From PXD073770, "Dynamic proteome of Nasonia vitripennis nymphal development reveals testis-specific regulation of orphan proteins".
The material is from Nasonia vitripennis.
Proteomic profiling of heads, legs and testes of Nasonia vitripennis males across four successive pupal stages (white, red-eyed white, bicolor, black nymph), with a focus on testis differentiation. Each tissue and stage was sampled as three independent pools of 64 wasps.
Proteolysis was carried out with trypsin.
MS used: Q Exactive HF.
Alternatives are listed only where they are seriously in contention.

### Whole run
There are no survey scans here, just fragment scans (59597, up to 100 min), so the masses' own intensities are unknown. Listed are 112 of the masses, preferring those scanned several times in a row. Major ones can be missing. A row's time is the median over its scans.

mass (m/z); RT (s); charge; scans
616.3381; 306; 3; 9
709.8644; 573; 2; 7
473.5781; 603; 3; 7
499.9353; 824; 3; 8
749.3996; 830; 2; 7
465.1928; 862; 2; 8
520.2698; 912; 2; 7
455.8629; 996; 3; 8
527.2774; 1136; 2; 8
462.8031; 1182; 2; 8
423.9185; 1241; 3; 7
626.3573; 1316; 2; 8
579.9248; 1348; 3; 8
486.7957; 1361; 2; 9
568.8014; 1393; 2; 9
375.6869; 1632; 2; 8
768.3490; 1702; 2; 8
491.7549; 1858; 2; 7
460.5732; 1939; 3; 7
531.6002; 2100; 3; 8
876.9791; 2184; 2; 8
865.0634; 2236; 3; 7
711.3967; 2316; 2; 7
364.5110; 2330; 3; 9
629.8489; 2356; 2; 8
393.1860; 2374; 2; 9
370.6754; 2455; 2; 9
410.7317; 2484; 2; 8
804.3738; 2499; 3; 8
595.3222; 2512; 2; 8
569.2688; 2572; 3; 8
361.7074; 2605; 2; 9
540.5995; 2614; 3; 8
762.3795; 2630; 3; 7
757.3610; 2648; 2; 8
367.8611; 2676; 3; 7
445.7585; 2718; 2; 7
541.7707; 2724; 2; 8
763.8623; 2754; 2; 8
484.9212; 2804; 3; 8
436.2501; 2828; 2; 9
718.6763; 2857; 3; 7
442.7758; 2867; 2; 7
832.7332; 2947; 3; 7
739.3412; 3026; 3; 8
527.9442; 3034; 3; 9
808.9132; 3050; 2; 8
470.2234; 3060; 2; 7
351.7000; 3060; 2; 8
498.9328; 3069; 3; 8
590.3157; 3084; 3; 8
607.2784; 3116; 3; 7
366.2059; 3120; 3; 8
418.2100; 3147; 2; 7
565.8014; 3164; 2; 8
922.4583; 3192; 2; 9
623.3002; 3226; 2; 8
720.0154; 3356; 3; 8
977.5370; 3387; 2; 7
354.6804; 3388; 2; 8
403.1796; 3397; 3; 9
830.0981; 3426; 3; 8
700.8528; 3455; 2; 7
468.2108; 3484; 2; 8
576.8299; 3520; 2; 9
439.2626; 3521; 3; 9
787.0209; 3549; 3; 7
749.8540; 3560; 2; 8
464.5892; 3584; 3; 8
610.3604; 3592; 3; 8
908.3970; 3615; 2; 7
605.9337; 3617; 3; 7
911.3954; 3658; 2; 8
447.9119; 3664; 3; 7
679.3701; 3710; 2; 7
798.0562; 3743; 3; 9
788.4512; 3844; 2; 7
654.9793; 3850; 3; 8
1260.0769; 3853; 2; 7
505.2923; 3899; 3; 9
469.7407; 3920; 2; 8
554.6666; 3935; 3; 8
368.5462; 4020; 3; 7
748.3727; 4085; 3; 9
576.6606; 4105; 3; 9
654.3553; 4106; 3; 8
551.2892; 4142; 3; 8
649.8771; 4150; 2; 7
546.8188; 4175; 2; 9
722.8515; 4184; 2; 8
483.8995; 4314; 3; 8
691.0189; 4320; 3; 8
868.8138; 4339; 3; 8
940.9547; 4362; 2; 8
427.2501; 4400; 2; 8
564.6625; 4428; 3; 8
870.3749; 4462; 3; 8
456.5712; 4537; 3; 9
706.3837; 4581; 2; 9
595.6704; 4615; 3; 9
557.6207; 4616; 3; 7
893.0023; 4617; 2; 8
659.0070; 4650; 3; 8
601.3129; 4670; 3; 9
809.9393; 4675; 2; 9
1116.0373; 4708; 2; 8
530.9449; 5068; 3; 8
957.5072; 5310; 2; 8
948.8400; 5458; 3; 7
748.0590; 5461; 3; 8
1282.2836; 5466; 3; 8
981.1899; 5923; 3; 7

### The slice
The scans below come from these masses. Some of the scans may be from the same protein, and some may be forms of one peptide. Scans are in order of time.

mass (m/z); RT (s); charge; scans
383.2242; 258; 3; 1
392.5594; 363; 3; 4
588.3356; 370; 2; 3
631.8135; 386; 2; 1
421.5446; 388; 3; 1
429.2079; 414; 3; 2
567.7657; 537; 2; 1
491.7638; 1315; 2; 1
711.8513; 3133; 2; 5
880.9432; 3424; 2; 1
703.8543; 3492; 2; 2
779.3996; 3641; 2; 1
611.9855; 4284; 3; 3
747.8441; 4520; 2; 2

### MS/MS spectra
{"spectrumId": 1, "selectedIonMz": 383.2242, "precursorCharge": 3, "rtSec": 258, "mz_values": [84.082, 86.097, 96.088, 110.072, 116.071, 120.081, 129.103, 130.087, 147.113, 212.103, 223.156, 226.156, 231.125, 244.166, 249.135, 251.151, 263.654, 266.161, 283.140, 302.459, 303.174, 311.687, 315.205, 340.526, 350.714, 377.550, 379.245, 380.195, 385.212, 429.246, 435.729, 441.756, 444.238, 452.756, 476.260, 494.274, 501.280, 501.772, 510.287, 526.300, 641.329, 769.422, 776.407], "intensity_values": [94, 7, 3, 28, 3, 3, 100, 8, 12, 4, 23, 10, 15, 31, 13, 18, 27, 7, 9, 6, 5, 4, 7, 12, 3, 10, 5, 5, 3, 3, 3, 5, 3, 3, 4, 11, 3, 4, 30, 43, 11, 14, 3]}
Assignments: 147.113 y1+ +K | 244.166 y2+ +P | 315.205 y3+ +A | 429.246 y4+ +N | 526.300 y5+ +P | 263.654 y5++ | 641.329 y6+ +D | 769.422 y7+ +K | 385.212 y7++ | 441.756 y8++ +I | 510.287 y9++ +H | 340.526 y9+++ | 266.161 b2+ +KH | 379.245 b3+ +I | 311.687 b5++ +KD | 452.756 b8++ +PNA | 501.280 b9++ +P | 129.103 y1-H2O+ | 130.087 y1-NH3+ | 226.156 y2-H2O+ | 501.772 y9-NH3++ | 249.135 b2-NH3+ | 303.174 b5-NH3++ | 444.238 b8-NH3++ | 377.550 precursor-NH3+++ | 212.103 int. PN | 223.156 int. HI-CO | 251.151 int. HI | 283.140 int. PNA | 380.195 int. PNAP | 494.274 int. HIKD | 84.082 Imm-K-NH3 | 86.097 Imm-L/I | 110.072 Imm-H
Proposed peptides:
1. KHIKDPNAPK	very high, 99%

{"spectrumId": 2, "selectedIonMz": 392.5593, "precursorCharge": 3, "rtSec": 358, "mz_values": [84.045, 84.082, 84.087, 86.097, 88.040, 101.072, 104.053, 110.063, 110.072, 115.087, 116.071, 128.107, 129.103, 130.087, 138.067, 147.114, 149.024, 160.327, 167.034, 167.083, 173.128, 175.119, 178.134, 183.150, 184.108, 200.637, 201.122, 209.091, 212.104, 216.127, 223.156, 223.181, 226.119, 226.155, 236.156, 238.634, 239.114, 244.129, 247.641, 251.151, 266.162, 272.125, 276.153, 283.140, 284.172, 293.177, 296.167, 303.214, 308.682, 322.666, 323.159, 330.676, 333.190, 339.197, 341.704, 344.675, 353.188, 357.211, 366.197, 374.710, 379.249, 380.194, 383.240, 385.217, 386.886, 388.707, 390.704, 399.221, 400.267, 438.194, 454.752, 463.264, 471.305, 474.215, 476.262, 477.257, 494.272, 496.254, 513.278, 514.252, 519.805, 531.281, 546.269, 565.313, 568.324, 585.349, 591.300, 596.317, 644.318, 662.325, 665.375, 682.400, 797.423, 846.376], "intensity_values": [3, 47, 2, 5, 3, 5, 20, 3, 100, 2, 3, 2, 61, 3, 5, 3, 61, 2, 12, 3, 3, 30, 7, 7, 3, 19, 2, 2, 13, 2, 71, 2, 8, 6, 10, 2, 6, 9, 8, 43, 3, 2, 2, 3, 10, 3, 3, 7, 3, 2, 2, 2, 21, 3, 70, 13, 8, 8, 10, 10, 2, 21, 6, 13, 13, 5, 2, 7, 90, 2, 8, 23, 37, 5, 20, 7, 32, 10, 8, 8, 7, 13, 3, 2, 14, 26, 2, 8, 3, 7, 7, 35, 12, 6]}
Assignments: 175.119 y1+ +R | 303.214 y2+ +K | 400.267 y3+ +P | 200.637 y3++ | 471.305 y4+ +A | 236.156 y4++ | 585.349 y5+ +N | 293.177 y5++ | 682.400 y6+ +P | 341.704 y6++ | 797.423 y7+ +D | 399.221 y7++ | 463.264 y8++ +K | 519.805 y9++ +I | 251.151 b2+ +HI | 379.249 b3+ +K | 494.272 b4+ +D | 247.641 b4++ | 296.167 b5++ +P | 353.188 b6++ +N | 388.707 b7++ +A | 383.240 y3-NH3+ | 568.324 y5-NH3+ | 665.375 y6-NH3+ | 333.190 y6-NH3++ | 390.704 y7-NH3++ | 454.752 y8-NH3++ | 476.262 b4-H2O+ | 238.634 b4-H2O++ | 344.675 b6-NH3++ | 380.194 b7-NH3++ | 223.156 a2+ | 386.886 precursor-NH3+++ | 184.108 int. PN-CO | 212.104 int. PN | 226.155 int. PK | 244.129 int. KD | 283.140 int. PNA | 357.211 int. IKD | 84.082 Imm-K-NH3 | 86.097 Imm-L/I | 88.040 Imm-D | 110.072 Imm-H
Proposed peptides:
1. HIKDPNAPKR	very high, 99%

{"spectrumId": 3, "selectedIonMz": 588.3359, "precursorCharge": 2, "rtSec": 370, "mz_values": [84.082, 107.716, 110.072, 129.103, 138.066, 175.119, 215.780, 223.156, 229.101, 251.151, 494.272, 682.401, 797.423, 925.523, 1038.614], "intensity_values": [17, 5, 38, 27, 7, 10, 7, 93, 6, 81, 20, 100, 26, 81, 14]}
The same neutral mass as scan 2, at another charge and at about the same time. Recurring here: scan 2's b2+, b4+, y1+, y6+ and y7+.
Assignments: 175.119 y1+ +R | 682.401 y6+ | 797.423 y7+ +D | 925.523 y8+ +K | 1038.614 y9+ +I | 251.151 b2+ +HI | 494.272 b4+ +KD | 223.156 a2+ | 84.082 Imm-K-NH3 | 110.072 Imm-H
Proposed peptides:
1. HIKDPNAPKR	very high, 99%

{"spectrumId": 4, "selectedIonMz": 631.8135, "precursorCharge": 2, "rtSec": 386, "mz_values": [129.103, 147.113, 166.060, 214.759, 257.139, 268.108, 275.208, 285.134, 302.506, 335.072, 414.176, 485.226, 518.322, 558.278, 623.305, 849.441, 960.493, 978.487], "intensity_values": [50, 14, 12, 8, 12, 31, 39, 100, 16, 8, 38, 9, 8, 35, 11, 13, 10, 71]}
Assignments: 147.113 y1+ +K | 275.208 y2+ +K | 518.322 y4+ +KD | 849.441 y7+ +MAE | 978.487 y8+ +E | 558.278 y9++ +H | 285.134 b2+ +FH | 414.176 b3+ +E | 129.103 y1-H2O+ | 960.493 y8-H2O+ | 257.139 a2+ | 623.305 precursor-NH3++
Proposed peptides:
1. FHEMAEKDKK	very high, 99%

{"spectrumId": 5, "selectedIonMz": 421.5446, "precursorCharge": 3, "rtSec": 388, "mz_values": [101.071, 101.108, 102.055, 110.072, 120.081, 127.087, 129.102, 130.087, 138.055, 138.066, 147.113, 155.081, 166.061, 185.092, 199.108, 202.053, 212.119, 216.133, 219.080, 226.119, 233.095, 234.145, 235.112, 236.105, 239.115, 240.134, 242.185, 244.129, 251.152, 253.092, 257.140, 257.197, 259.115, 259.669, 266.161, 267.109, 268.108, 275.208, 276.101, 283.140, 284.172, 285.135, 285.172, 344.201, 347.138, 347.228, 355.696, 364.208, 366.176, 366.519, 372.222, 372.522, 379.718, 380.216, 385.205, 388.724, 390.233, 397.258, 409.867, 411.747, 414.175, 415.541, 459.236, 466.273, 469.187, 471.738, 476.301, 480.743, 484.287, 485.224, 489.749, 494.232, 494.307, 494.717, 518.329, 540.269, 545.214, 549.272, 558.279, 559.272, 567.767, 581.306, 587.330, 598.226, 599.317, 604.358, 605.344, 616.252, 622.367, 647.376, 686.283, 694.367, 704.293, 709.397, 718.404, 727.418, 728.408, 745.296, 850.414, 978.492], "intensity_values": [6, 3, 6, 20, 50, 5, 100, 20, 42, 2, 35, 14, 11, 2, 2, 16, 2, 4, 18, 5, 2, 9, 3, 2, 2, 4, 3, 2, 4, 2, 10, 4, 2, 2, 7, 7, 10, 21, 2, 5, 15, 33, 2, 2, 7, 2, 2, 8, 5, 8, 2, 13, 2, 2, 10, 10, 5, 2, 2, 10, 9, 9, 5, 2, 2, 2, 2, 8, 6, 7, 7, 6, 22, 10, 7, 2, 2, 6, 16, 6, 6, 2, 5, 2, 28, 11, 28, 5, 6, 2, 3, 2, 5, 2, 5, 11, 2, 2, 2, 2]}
Same neutral mass as scan 4, in a different charge state and at about the same time. The peaks in common include scan 4's b2+, b3+, y1+, y2+, y4+, y8+ and y9++.
Assignments: 147.113 y1+ +K | 275.208 y2+ +K | 390.233 y3+ +D | 518.329 y4+ +K | 259.669 y4++ | 647.376 y5+ +E | 718.404 y6+ +A | 978.492 y8+ +EM | 489.749 y8++ | 558.279 y9++ +H | 372.522 y9+++ | 285.135 b2+ +FH | 414.175 b3+ +E | 545.214 b4+ +M | 616.252 b5+ +A | 745.296 b6+ +E | 494.717 b8++ +KD | 129.102 y1-H2O+ | 130.087 y1-NH3+ | 257.197 y2-H2O+ | 372.222 y3-H2O+ | 251.152 y4-NH3++ | 480.743 y8-H2O++ | 549.272 y9-H2O++ | 257.140 a2+ | 415.541 precursor-H2O+++ | 469.187 int. HEMA | 101.108 Imm-K | 102.055 Imm-E | 110.072 Imm-H | 120.081 Imm-F
Proposed peptides:
1. FHEMAEKDKK	very high, 99%
Further peaks fit a co-eluting peptide: AM[Oxidation]QPIHK/2 at m/z 420.72, with 219.080 b2+ | 284.172 y2+ | 347.138 b3+ | 397.258 y3+ | 494.307 y4+ | 622.367 y5+

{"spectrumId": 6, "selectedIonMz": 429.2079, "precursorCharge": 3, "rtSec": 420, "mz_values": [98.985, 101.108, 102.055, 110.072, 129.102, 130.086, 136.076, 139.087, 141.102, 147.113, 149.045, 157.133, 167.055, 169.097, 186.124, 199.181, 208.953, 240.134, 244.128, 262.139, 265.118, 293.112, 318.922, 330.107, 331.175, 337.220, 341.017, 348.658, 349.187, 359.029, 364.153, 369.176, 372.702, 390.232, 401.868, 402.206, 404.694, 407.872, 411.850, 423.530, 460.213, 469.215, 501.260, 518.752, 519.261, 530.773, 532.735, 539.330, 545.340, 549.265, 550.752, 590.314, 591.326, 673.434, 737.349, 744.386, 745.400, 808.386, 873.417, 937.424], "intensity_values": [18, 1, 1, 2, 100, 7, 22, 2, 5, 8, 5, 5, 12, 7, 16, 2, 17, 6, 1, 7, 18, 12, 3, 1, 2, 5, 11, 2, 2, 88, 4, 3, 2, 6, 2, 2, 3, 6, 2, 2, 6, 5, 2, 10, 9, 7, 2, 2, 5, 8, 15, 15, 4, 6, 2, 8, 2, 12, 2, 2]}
Assignments: 147.113 y1+ +K | 262.139 y2+ +D | 390.232 y3+ +K | 590.314 y5+ +AE | 737.349 y6+ +M[Oxidation] | 369.176 y6++ | 808.386 y7+ +A | 404.694 y7++ | 937.424 y8+ +E | 469.215 y8++ | 550.752 y9++ +Y | 186.124 b2+ +GK | 349.187 b3+ +Y | 549.265 b5+ +EA | 348.658 b6++ +M[Oxidation] | 129.102 y1-H2O+ | 130.086 y1-NH3+ | 244.128 y2-H2O+ | 501.260 y4-H2O+ | 744.386 y7-CH4SO+ | 518.752 y9-CH4SO++ | 169.097 b2-NH3+ | 331.175 b3-H2O+ | 460.213 b4-H2O+ | 407.872 precursor-CH4SO+++ | 423.530 precursor-NH3+++ | 364.153 int. YEA | 101.108 Imm-K | 102.055 Imm-E | 136.076 Imm-Y
Proposed peptides:
1. GKYEAM[Oxidation]AEKDK	very high, 99%

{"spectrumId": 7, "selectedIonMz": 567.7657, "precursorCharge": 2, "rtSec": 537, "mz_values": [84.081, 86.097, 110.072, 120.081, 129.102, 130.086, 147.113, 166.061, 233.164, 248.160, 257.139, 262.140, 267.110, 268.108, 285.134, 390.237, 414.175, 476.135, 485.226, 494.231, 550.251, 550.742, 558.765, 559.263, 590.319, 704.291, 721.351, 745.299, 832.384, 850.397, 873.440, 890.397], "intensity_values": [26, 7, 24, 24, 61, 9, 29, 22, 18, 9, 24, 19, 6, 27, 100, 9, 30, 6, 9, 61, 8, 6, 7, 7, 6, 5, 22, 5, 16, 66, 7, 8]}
Compared with scan 5, the neutral mass is about 128.10 Da lighter. The peaks in common include that scan's b2+, b3+, b6+ and y1+. Moved by the same mass, divided by the ion's charge: that scan's y3+ to 262.140 (y2+ here), y4+ to 390.237 (y3+ here), y6+ to 590.319 (y5+ here), y8+ to 850.397 (y7+ here), y9++ to 494.231 (y8++ here).
Assignments: 147.113 y1+ +K | 262.140 y2+ +D | 390.237 y3+ +K | 590.319 y5+ +AE | 721.351 y6+ +M | 850.397 y7+ +E | 494.231 y8++ +H | 285.134 b2+ +FH | 414.175 b3+ +E | 745.299 b6+ +MAE | 129.102 y1-H2O+ | 130.086 y1-NH3+ | 832.384 y7-H2O+ | 485.226 y8-H2O++ | 257.139 a2+ | 558.765 precursor-H2O++ | 267.110 int. HE | 84.081 Imm-K-NH3 | 110.072 Imm-H | 120.081 Imm-F | 559.263 precursor-H2O++ isotope
Proposed peptides:
1. FHEMAEKDK	very high, 99%

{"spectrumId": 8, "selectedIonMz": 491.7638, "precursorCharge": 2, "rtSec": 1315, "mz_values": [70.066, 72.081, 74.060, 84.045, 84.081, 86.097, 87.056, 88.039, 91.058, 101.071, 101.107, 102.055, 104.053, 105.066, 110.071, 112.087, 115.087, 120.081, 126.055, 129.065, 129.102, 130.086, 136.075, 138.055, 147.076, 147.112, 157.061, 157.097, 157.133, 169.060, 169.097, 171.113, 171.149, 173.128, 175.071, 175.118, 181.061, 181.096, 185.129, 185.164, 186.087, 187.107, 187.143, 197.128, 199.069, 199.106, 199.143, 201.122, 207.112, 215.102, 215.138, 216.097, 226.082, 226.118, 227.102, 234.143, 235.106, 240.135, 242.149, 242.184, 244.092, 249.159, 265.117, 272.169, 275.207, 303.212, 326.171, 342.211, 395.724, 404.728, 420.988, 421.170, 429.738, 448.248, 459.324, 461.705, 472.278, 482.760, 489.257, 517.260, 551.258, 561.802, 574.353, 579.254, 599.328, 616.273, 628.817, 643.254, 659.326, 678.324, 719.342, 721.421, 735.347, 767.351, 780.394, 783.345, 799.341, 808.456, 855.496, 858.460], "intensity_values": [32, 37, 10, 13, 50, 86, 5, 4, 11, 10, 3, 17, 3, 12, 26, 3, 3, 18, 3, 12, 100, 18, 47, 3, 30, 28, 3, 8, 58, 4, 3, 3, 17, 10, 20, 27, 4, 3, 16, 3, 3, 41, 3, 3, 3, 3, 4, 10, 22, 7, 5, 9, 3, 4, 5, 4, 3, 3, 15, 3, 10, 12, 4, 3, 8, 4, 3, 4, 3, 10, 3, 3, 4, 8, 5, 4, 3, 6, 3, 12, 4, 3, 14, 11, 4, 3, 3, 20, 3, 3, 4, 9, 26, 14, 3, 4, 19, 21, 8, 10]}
Assignments: none made
Proposed peptides: unassigned

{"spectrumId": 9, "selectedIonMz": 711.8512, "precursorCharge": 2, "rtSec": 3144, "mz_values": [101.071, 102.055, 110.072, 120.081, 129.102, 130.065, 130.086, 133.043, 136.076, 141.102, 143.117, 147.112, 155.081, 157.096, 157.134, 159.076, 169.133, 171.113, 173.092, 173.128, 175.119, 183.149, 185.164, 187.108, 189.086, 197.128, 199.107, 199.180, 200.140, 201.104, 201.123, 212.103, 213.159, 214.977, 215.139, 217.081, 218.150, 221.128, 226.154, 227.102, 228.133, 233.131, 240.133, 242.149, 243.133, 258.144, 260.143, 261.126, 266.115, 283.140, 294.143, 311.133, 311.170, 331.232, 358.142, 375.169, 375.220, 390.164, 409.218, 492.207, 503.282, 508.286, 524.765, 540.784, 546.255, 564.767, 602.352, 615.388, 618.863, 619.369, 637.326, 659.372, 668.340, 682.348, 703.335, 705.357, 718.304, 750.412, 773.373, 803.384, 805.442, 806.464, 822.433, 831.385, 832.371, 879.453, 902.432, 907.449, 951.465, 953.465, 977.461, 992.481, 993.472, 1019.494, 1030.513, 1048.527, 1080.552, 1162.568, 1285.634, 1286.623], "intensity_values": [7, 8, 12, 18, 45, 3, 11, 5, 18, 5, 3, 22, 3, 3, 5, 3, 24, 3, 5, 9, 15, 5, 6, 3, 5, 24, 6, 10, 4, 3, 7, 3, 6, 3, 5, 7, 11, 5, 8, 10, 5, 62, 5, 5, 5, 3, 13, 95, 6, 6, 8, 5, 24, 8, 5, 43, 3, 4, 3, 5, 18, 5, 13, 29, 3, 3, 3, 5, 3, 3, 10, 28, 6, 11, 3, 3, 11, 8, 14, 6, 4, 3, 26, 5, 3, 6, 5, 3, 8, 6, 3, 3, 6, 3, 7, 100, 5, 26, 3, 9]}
Assignments: 147.112 y1+ +K | 218.150 y2+ +A | 331.232 y3+ +I | 503.282 y5+ +GD | 602.352 y6+ +V | 659.372 y7+ +G | 822.433 y8+ +Y | 951.465 y9+ +E | 1048.527 y10+ +P | 524.765 y10++ | 1162.568 y11+ +N | 261.126 b2+ +M[Oxidation]L | 375.169 b3+ +N | 129.102 y1-H2O+ | 130.086 y1-NH3+ | 200.140 y2-H2O+ | 201.123 y2-NH3+ | 1030.513 y10-H2O+ | 197.128 b2-CH4SO+ | 311.170 b3-CH4SO+ | 358.142 b3-NH3+ | 233.131 a2+ | 703.335 precursor-NH3++ | 157.096 int. GV | 199.107 int. PE-CO | 212.103 int. NP | 227.102 int. PE | 228.133 int. LN | 390.164 int. PEY | 546.255 int. PEYGV | 102.055 Imm-E | 136.076 Imm-Y
Proposed peptides:
1. M[Oxidation]LNPEYGVGDIAK	very high, 99%

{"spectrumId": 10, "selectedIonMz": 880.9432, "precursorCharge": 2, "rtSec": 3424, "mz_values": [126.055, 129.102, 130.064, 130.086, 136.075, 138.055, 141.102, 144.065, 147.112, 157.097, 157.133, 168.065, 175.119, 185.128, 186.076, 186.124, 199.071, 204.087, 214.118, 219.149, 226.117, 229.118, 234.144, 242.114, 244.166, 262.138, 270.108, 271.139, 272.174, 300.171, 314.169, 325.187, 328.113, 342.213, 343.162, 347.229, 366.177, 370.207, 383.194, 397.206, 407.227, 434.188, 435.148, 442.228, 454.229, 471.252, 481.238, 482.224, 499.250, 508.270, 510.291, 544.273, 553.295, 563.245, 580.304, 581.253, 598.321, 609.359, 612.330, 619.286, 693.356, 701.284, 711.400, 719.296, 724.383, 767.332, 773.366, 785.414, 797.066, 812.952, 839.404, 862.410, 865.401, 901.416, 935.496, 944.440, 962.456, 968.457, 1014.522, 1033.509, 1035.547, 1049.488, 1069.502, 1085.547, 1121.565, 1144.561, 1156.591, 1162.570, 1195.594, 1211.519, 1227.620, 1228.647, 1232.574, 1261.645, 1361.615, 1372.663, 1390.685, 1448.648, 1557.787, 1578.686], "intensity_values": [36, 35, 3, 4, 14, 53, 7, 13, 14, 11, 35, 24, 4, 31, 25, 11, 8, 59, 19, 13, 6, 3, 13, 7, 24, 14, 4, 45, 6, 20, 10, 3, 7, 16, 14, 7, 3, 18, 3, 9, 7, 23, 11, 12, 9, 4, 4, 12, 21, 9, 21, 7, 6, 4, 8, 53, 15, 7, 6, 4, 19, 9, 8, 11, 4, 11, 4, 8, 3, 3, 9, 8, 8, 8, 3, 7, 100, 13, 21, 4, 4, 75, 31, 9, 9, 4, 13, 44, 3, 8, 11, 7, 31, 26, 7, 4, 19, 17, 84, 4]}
Assignments: 147.112 y1+ +K | 397.206 y3+ +SY | 785.414 y6+ +QLF | 1085.547 y9+ +ATQ | 1156.591 y10+ +A | 1227.620 y11+ +A | 544.273 b7+ | 773.366 b9+ +TQ | 1014.522 b11+ +QL | 129.102 y1-H2O+ | 130.086 y1-NH3+ | 499.250 y8-NH3++ | 242.114 b3-H2O+ | 1144.561 b12-NH3+ | 138.055 HexNAc fragment oxonium | 144.065 HexNAc fragment oxonium | 168.065 HexNAc-2H2O oxonium | 186.076 HexNAc-H2O oxonium | 204.087 HexNAc oxonium | 1557.787 Y0+ | 214.118 int. AAA | 370.207 int. QQL | 471.252 int. TQQL | 136.075 Imm-Y
Proposed peptides:
1. STAAAAATQQLFSYK plus O-linked sugar of composition HexNAc1 (+203.079 Da), site not determined	high, 90%

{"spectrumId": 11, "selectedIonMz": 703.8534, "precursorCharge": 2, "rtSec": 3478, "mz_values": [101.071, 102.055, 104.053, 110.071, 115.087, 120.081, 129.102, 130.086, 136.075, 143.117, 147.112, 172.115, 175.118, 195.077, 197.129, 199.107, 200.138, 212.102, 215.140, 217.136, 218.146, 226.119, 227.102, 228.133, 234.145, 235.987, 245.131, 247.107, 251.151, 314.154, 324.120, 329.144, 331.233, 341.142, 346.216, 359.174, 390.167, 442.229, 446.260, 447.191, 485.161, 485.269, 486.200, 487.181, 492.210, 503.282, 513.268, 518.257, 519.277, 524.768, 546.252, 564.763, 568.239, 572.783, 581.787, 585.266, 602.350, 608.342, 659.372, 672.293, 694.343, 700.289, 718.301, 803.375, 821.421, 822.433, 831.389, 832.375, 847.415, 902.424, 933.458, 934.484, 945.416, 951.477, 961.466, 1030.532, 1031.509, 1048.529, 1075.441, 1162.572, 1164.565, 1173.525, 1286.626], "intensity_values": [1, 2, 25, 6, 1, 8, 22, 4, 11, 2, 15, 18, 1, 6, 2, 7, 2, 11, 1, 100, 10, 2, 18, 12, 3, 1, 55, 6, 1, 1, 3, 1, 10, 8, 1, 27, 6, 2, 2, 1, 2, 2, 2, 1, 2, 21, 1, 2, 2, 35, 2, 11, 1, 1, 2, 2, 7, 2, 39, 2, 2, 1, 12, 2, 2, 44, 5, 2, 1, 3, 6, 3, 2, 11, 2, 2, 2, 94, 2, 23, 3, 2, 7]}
Compared with scan 9, this peptide measures about 16.00 Da lighter. Shared peaks include scan 9's y5+, y6+, y7+, y8+, y9+, y10+, y10++ and y11+. Shifted by that mass: scan 9's b2+ to 245.131, b3+ to 359.174.
Assignments: 147.112 y1+ +K | 218.146 y2+ +A | 331.233 y3+ +I | 446.260 y4+ +D | 503.282 y5+ +G | 602.350 y6+ +V | 659.372 y7+ +G | 822.433 y8+ +Y | 951.477 y9+ +E | 1048.529 y10+ +P | 524.768 y10++ | 1162.572 y11+ +N | 581.787 y11++ | 245.131 b2+ +ML | 359.174 b3+ +N | 585.266 b5+ +PE | 129.102 y1-H2O+ | 130.086 y1-NH3+ | 200.138 y2-H2O+ | 485.269 y5-H2O+ | 933.458 y9-H2O+ | 1031.509 y10-NH3+ | 572.783 y11-H2O++ | 568.239 b5-NH3+ | 217.136 a2+ | 199.107 int. PE-CO | 212.102 int. NP | 227.102 int. PE | 228.133 int. LN | 329.144 int. GVGD | 341.142 int. NPE | 390.167 int. PEY | 546.252 int. PEYGV | 102.055 Imm-E | 104.053 Imm-M | 136.075 Imm-Y
Proposed peptides:
1. MLNPEYGVGDIAK	very high, 99%

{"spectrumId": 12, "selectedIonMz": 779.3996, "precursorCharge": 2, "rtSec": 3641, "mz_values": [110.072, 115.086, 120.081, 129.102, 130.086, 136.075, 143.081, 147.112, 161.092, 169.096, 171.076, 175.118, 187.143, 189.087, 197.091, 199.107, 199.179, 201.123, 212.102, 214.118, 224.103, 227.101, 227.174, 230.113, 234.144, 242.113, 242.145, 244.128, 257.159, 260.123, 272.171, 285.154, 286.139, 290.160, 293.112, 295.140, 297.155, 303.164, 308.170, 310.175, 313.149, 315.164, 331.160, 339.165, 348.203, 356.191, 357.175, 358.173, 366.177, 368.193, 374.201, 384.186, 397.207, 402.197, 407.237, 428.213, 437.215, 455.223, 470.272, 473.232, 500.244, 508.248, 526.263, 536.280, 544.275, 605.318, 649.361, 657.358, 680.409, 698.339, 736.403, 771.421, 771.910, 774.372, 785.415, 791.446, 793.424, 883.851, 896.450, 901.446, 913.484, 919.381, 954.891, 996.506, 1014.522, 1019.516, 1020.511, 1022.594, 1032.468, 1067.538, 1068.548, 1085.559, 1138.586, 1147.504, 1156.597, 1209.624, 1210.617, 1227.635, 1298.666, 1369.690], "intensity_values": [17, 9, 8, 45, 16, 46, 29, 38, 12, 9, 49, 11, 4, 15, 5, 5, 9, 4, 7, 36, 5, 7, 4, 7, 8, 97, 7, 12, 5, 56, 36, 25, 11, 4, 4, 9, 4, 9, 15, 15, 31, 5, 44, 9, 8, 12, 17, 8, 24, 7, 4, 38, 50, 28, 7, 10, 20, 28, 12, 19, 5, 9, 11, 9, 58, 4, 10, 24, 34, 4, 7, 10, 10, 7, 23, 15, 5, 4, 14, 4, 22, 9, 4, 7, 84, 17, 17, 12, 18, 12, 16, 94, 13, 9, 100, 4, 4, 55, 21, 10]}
Assignments: 147.112 y1+ +K | 310.175 y2+ +Y | 397.207 y3+ +S | 657.358 y5+ +LF | 785.415 y6+ +Q | 913.484 y7+ +Q | 1085.559 y9+ +AT | 1156.597 y10+ +A | 1227.635 y11+ +A | 1298.666 y12+ +A | 189.087 b2+ +ST | 260.123 b3+ +A | 331.160 b4+ +A | 402.197 b5+ +A | 473.232 b6+ +A | 544.275 b7+ +A | 1014.522 b11+ | 129.102 y1-H2O+ | 130.086 y1-NH3+ | 896.450 y7-NH3+ | 1138.586 y10-H2O+ | 1209.624 y11-H2O+ | 1210.617 y11-NH3+ | 605.318 y11-H2O++ | 171.076 b2-H2O+ | 242.113 b3-H2O+ | 313.149 b4-H2O+ | 384.186 b5-H2O+ | 455.223 b6-H2O+ | 526.263 b7-H2O+ | 996.506 b11-H2O+ | 161.092 a2+ | 303.164 a4+ | 374.201 a5+ | 115.086 int. AA-CO | 143.081 int. AA | 212.102 int. TQ-H2O | 214.118 int. AAA | 230.113 int. TQ | 244.128 int. TAA | 285.154 int. AAAA | 315.164 int. TAAA | 358.173 int. TQQ | 120.081 Imm-F | 136.075 Imm-Y
Proposed peptides:
1. STAAAAATQQLFSYK	very high, 99%

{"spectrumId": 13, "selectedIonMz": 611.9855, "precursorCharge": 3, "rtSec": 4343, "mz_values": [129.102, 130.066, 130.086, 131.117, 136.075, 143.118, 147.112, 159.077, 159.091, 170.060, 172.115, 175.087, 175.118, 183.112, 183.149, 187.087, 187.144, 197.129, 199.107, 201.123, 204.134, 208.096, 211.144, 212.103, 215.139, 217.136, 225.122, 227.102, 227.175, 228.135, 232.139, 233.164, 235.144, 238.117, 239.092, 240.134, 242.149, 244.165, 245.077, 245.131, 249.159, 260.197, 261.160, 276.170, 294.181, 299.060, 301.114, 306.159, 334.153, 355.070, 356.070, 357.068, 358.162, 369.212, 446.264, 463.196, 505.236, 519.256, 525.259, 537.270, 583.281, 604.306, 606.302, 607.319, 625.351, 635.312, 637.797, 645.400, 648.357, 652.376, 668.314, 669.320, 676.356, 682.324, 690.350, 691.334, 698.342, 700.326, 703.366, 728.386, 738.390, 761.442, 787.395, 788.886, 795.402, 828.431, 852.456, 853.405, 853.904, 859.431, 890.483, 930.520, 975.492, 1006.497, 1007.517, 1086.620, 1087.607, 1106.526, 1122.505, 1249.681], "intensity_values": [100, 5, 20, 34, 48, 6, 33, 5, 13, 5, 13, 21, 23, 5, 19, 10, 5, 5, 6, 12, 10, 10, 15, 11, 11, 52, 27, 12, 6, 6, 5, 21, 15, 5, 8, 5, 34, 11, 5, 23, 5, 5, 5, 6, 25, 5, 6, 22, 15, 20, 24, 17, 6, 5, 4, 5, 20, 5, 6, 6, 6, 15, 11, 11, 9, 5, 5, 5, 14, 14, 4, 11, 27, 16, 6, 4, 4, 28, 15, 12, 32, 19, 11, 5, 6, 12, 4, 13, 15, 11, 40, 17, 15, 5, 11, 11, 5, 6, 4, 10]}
Compared with scan 11, the neutral mass is about 427.24 Da heavier. Recurring here: that scan's b2+ and y1+. Shifted by that mass, divided by the ion's charge: scan 11's y2+ to 645.400 (y6+ here), y5+ to 930.520 (y9+ here), y7+ to 1086.620 (y11+ here), y8+ to 1249.681 (y12+ here), y10++ to 738.390 (y14++ here).
Assignments: 147.112 y1+ +K | 204.134 y2+ +G | 446.264 y4+ +EL | 645.400 y6+ +AK | 930.520 y9+ +GDI | 1086.620 y11+ +GV | 1249.681 y12+ +Y | 625.351 y12++ | 738.390 y14++ +PE | 795.402 y15++ +N | 245.131 b2+ +ML | 129.102 y1-H2O+ | 130.086 y1-NH3+ | 217.136 a2+ | 606.302 precursor-NH3+++ | 136.075 Imm-Y
Proposed peptides:
1. MLNPEYGVGDIAKELGK	very high, 99%

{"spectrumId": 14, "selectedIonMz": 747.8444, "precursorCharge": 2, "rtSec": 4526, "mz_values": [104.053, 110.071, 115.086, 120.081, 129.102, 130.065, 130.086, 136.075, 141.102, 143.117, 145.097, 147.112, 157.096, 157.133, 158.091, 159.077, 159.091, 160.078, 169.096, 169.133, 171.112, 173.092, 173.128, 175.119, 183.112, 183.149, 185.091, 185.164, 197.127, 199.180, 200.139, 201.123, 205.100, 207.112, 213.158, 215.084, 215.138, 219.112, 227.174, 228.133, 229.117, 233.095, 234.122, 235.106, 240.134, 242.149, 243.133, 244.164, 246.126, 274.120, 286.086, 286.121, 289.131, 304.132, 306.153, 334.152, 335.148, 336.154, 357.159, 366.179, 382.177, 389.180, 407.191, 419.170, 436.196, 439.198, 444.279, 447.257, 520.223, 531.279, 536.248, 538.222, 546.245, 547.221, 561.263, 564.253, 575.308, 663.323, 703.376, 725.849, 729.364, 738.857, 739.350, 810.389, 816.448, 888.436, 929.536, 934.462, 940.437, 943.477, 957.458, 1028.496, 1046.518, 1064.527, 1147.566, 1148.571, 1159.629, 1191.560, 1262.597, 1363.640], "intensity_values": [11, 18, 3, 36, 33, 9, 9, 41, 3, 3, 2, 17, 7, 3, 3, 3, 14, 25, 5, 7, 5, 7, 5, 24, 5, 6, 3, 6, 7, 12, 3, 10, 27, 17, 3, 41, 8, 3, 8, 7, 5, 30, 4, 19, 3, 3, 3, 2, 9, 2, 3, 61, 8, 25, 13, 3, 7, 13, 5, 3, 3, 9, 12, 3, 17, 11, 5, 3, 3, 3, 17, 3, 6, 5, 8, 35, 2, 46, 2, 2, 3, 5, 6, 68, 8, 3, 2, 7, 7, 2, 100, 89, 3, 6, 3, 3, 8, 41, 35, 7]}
Assignments: 175.119 y1+ +R | 335.148 y2+ +C[Carbamidomethyl] | 436.196 y3+ +T | 564.253 y4+ +Q | 663.323 y5+ +V | 810.389 y6+ +F | 957.458 y7+ +F | 1028.496 y8+ +A | 1191.560 y9+ +Y | 1262.597 y10+ +A | 1363.640 y11+ +T | 233.095 b2+ +MT | 304.132 b3+ +A | 158.091 y1-NH3+ | 419.170 y3-NH3+ | 546.245 y4-H2O+ | 940.437 y7-NH3+ | 215.084 b2-H2O+ | 286.121 b3-H2O+ | 520.223 b5-H2O+ | 205.100 a2+ | 145.097 int. TA-CO | 173.092 int. TA | 200.139 int. VQ-CO | 207.112 int. AY-CO | 219.112 int. AF | 228.133 int. VQ | 235.106 int. AY | 336.154 int. TAY | 366.179 int. AFF | 382.177 int. YAF | 407.191 int. TAYA | 104.053 Imm-M | 120.081 Imm-F | 136.075 Imm-Y
Proposed peptides:
1. MTAYAFFVQTC[Carbamidomethyl]R	very high, 99%
Further peaks fit a co-eluting peptide: WFETILQQSNVK/2 at m/z 746.89, with 147.112 y1+ | 334.152 b2+ | 447.257 y4+ | 703.376 y6+ | 929.536 y8+ | 1159.629 y10+

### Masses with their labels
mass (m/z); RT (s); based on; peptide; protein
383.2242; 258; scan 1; KHIKDPNAPK; HMG box domain-containing protein (A0A7M7QCE3)
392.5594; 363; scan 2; HIKDPNAPKR; HMG box domain-containing protein (A0A7M7QCE3)
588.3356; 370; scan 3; HIKDPNAPKR; HMG box domain-containing protein (A0A7M7QCE3)
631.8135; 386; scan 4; FHEMAEKDKK; HMG box domain-containing protein (A0A7M7QCE3)
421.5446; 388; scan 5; FHEMAEKDKK; HMG box domain-containing protein (A0A7M7QCE3)
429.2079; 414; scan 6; GKYEAM[Oxidation]AEKDK; HMG box domain-containing protein (A0A7M7QCE3)
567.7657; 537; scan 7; FHEMAEKDK; HMG box domain-containing protein (A0A7M7QCE3)
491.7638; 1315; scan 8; not assigned; -
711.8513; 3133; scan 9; M[Oxidation]LNPEYGVGDIAK; HMG box domain-containing protein (A0A7M7QCE3)
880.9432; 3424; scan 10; STAAAAATQQLFSYK with O-linked sugar of composition HexNAc1 (+203.079 Da) (unlocalised); HMG box domain-containing protein (A0A7M7QCE3)
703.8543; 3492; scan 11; MLNPEYGVGDIAK; HMG box domain-containing protein (A0A7M7QCE3)
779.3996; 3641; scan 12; STAAAAATQQLFSYK; HMG box domain-containing protein (A0A7M7QCE3)
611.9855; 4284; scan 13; MLNPEYGVGDIAKELGK; HMG box domain-containing protein (A0A7M7QCE3)
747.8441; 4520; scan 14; MTAYAFFVQTC[Carbamidomethyl]R; HMG box domain-containing protein (A0A7M7QCE3)

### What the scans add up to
- Scans 1, 2, 3, 4, 5, 6, 7, 9, 10, 11, 12, 13 and 14: 9 peptides of HMG box domain-containing protein (A0A7M7QCE3). These scans cover residues 117-131, 253-264, 300-309, 334-344, 362-378 and 389-399 of its 442 residues.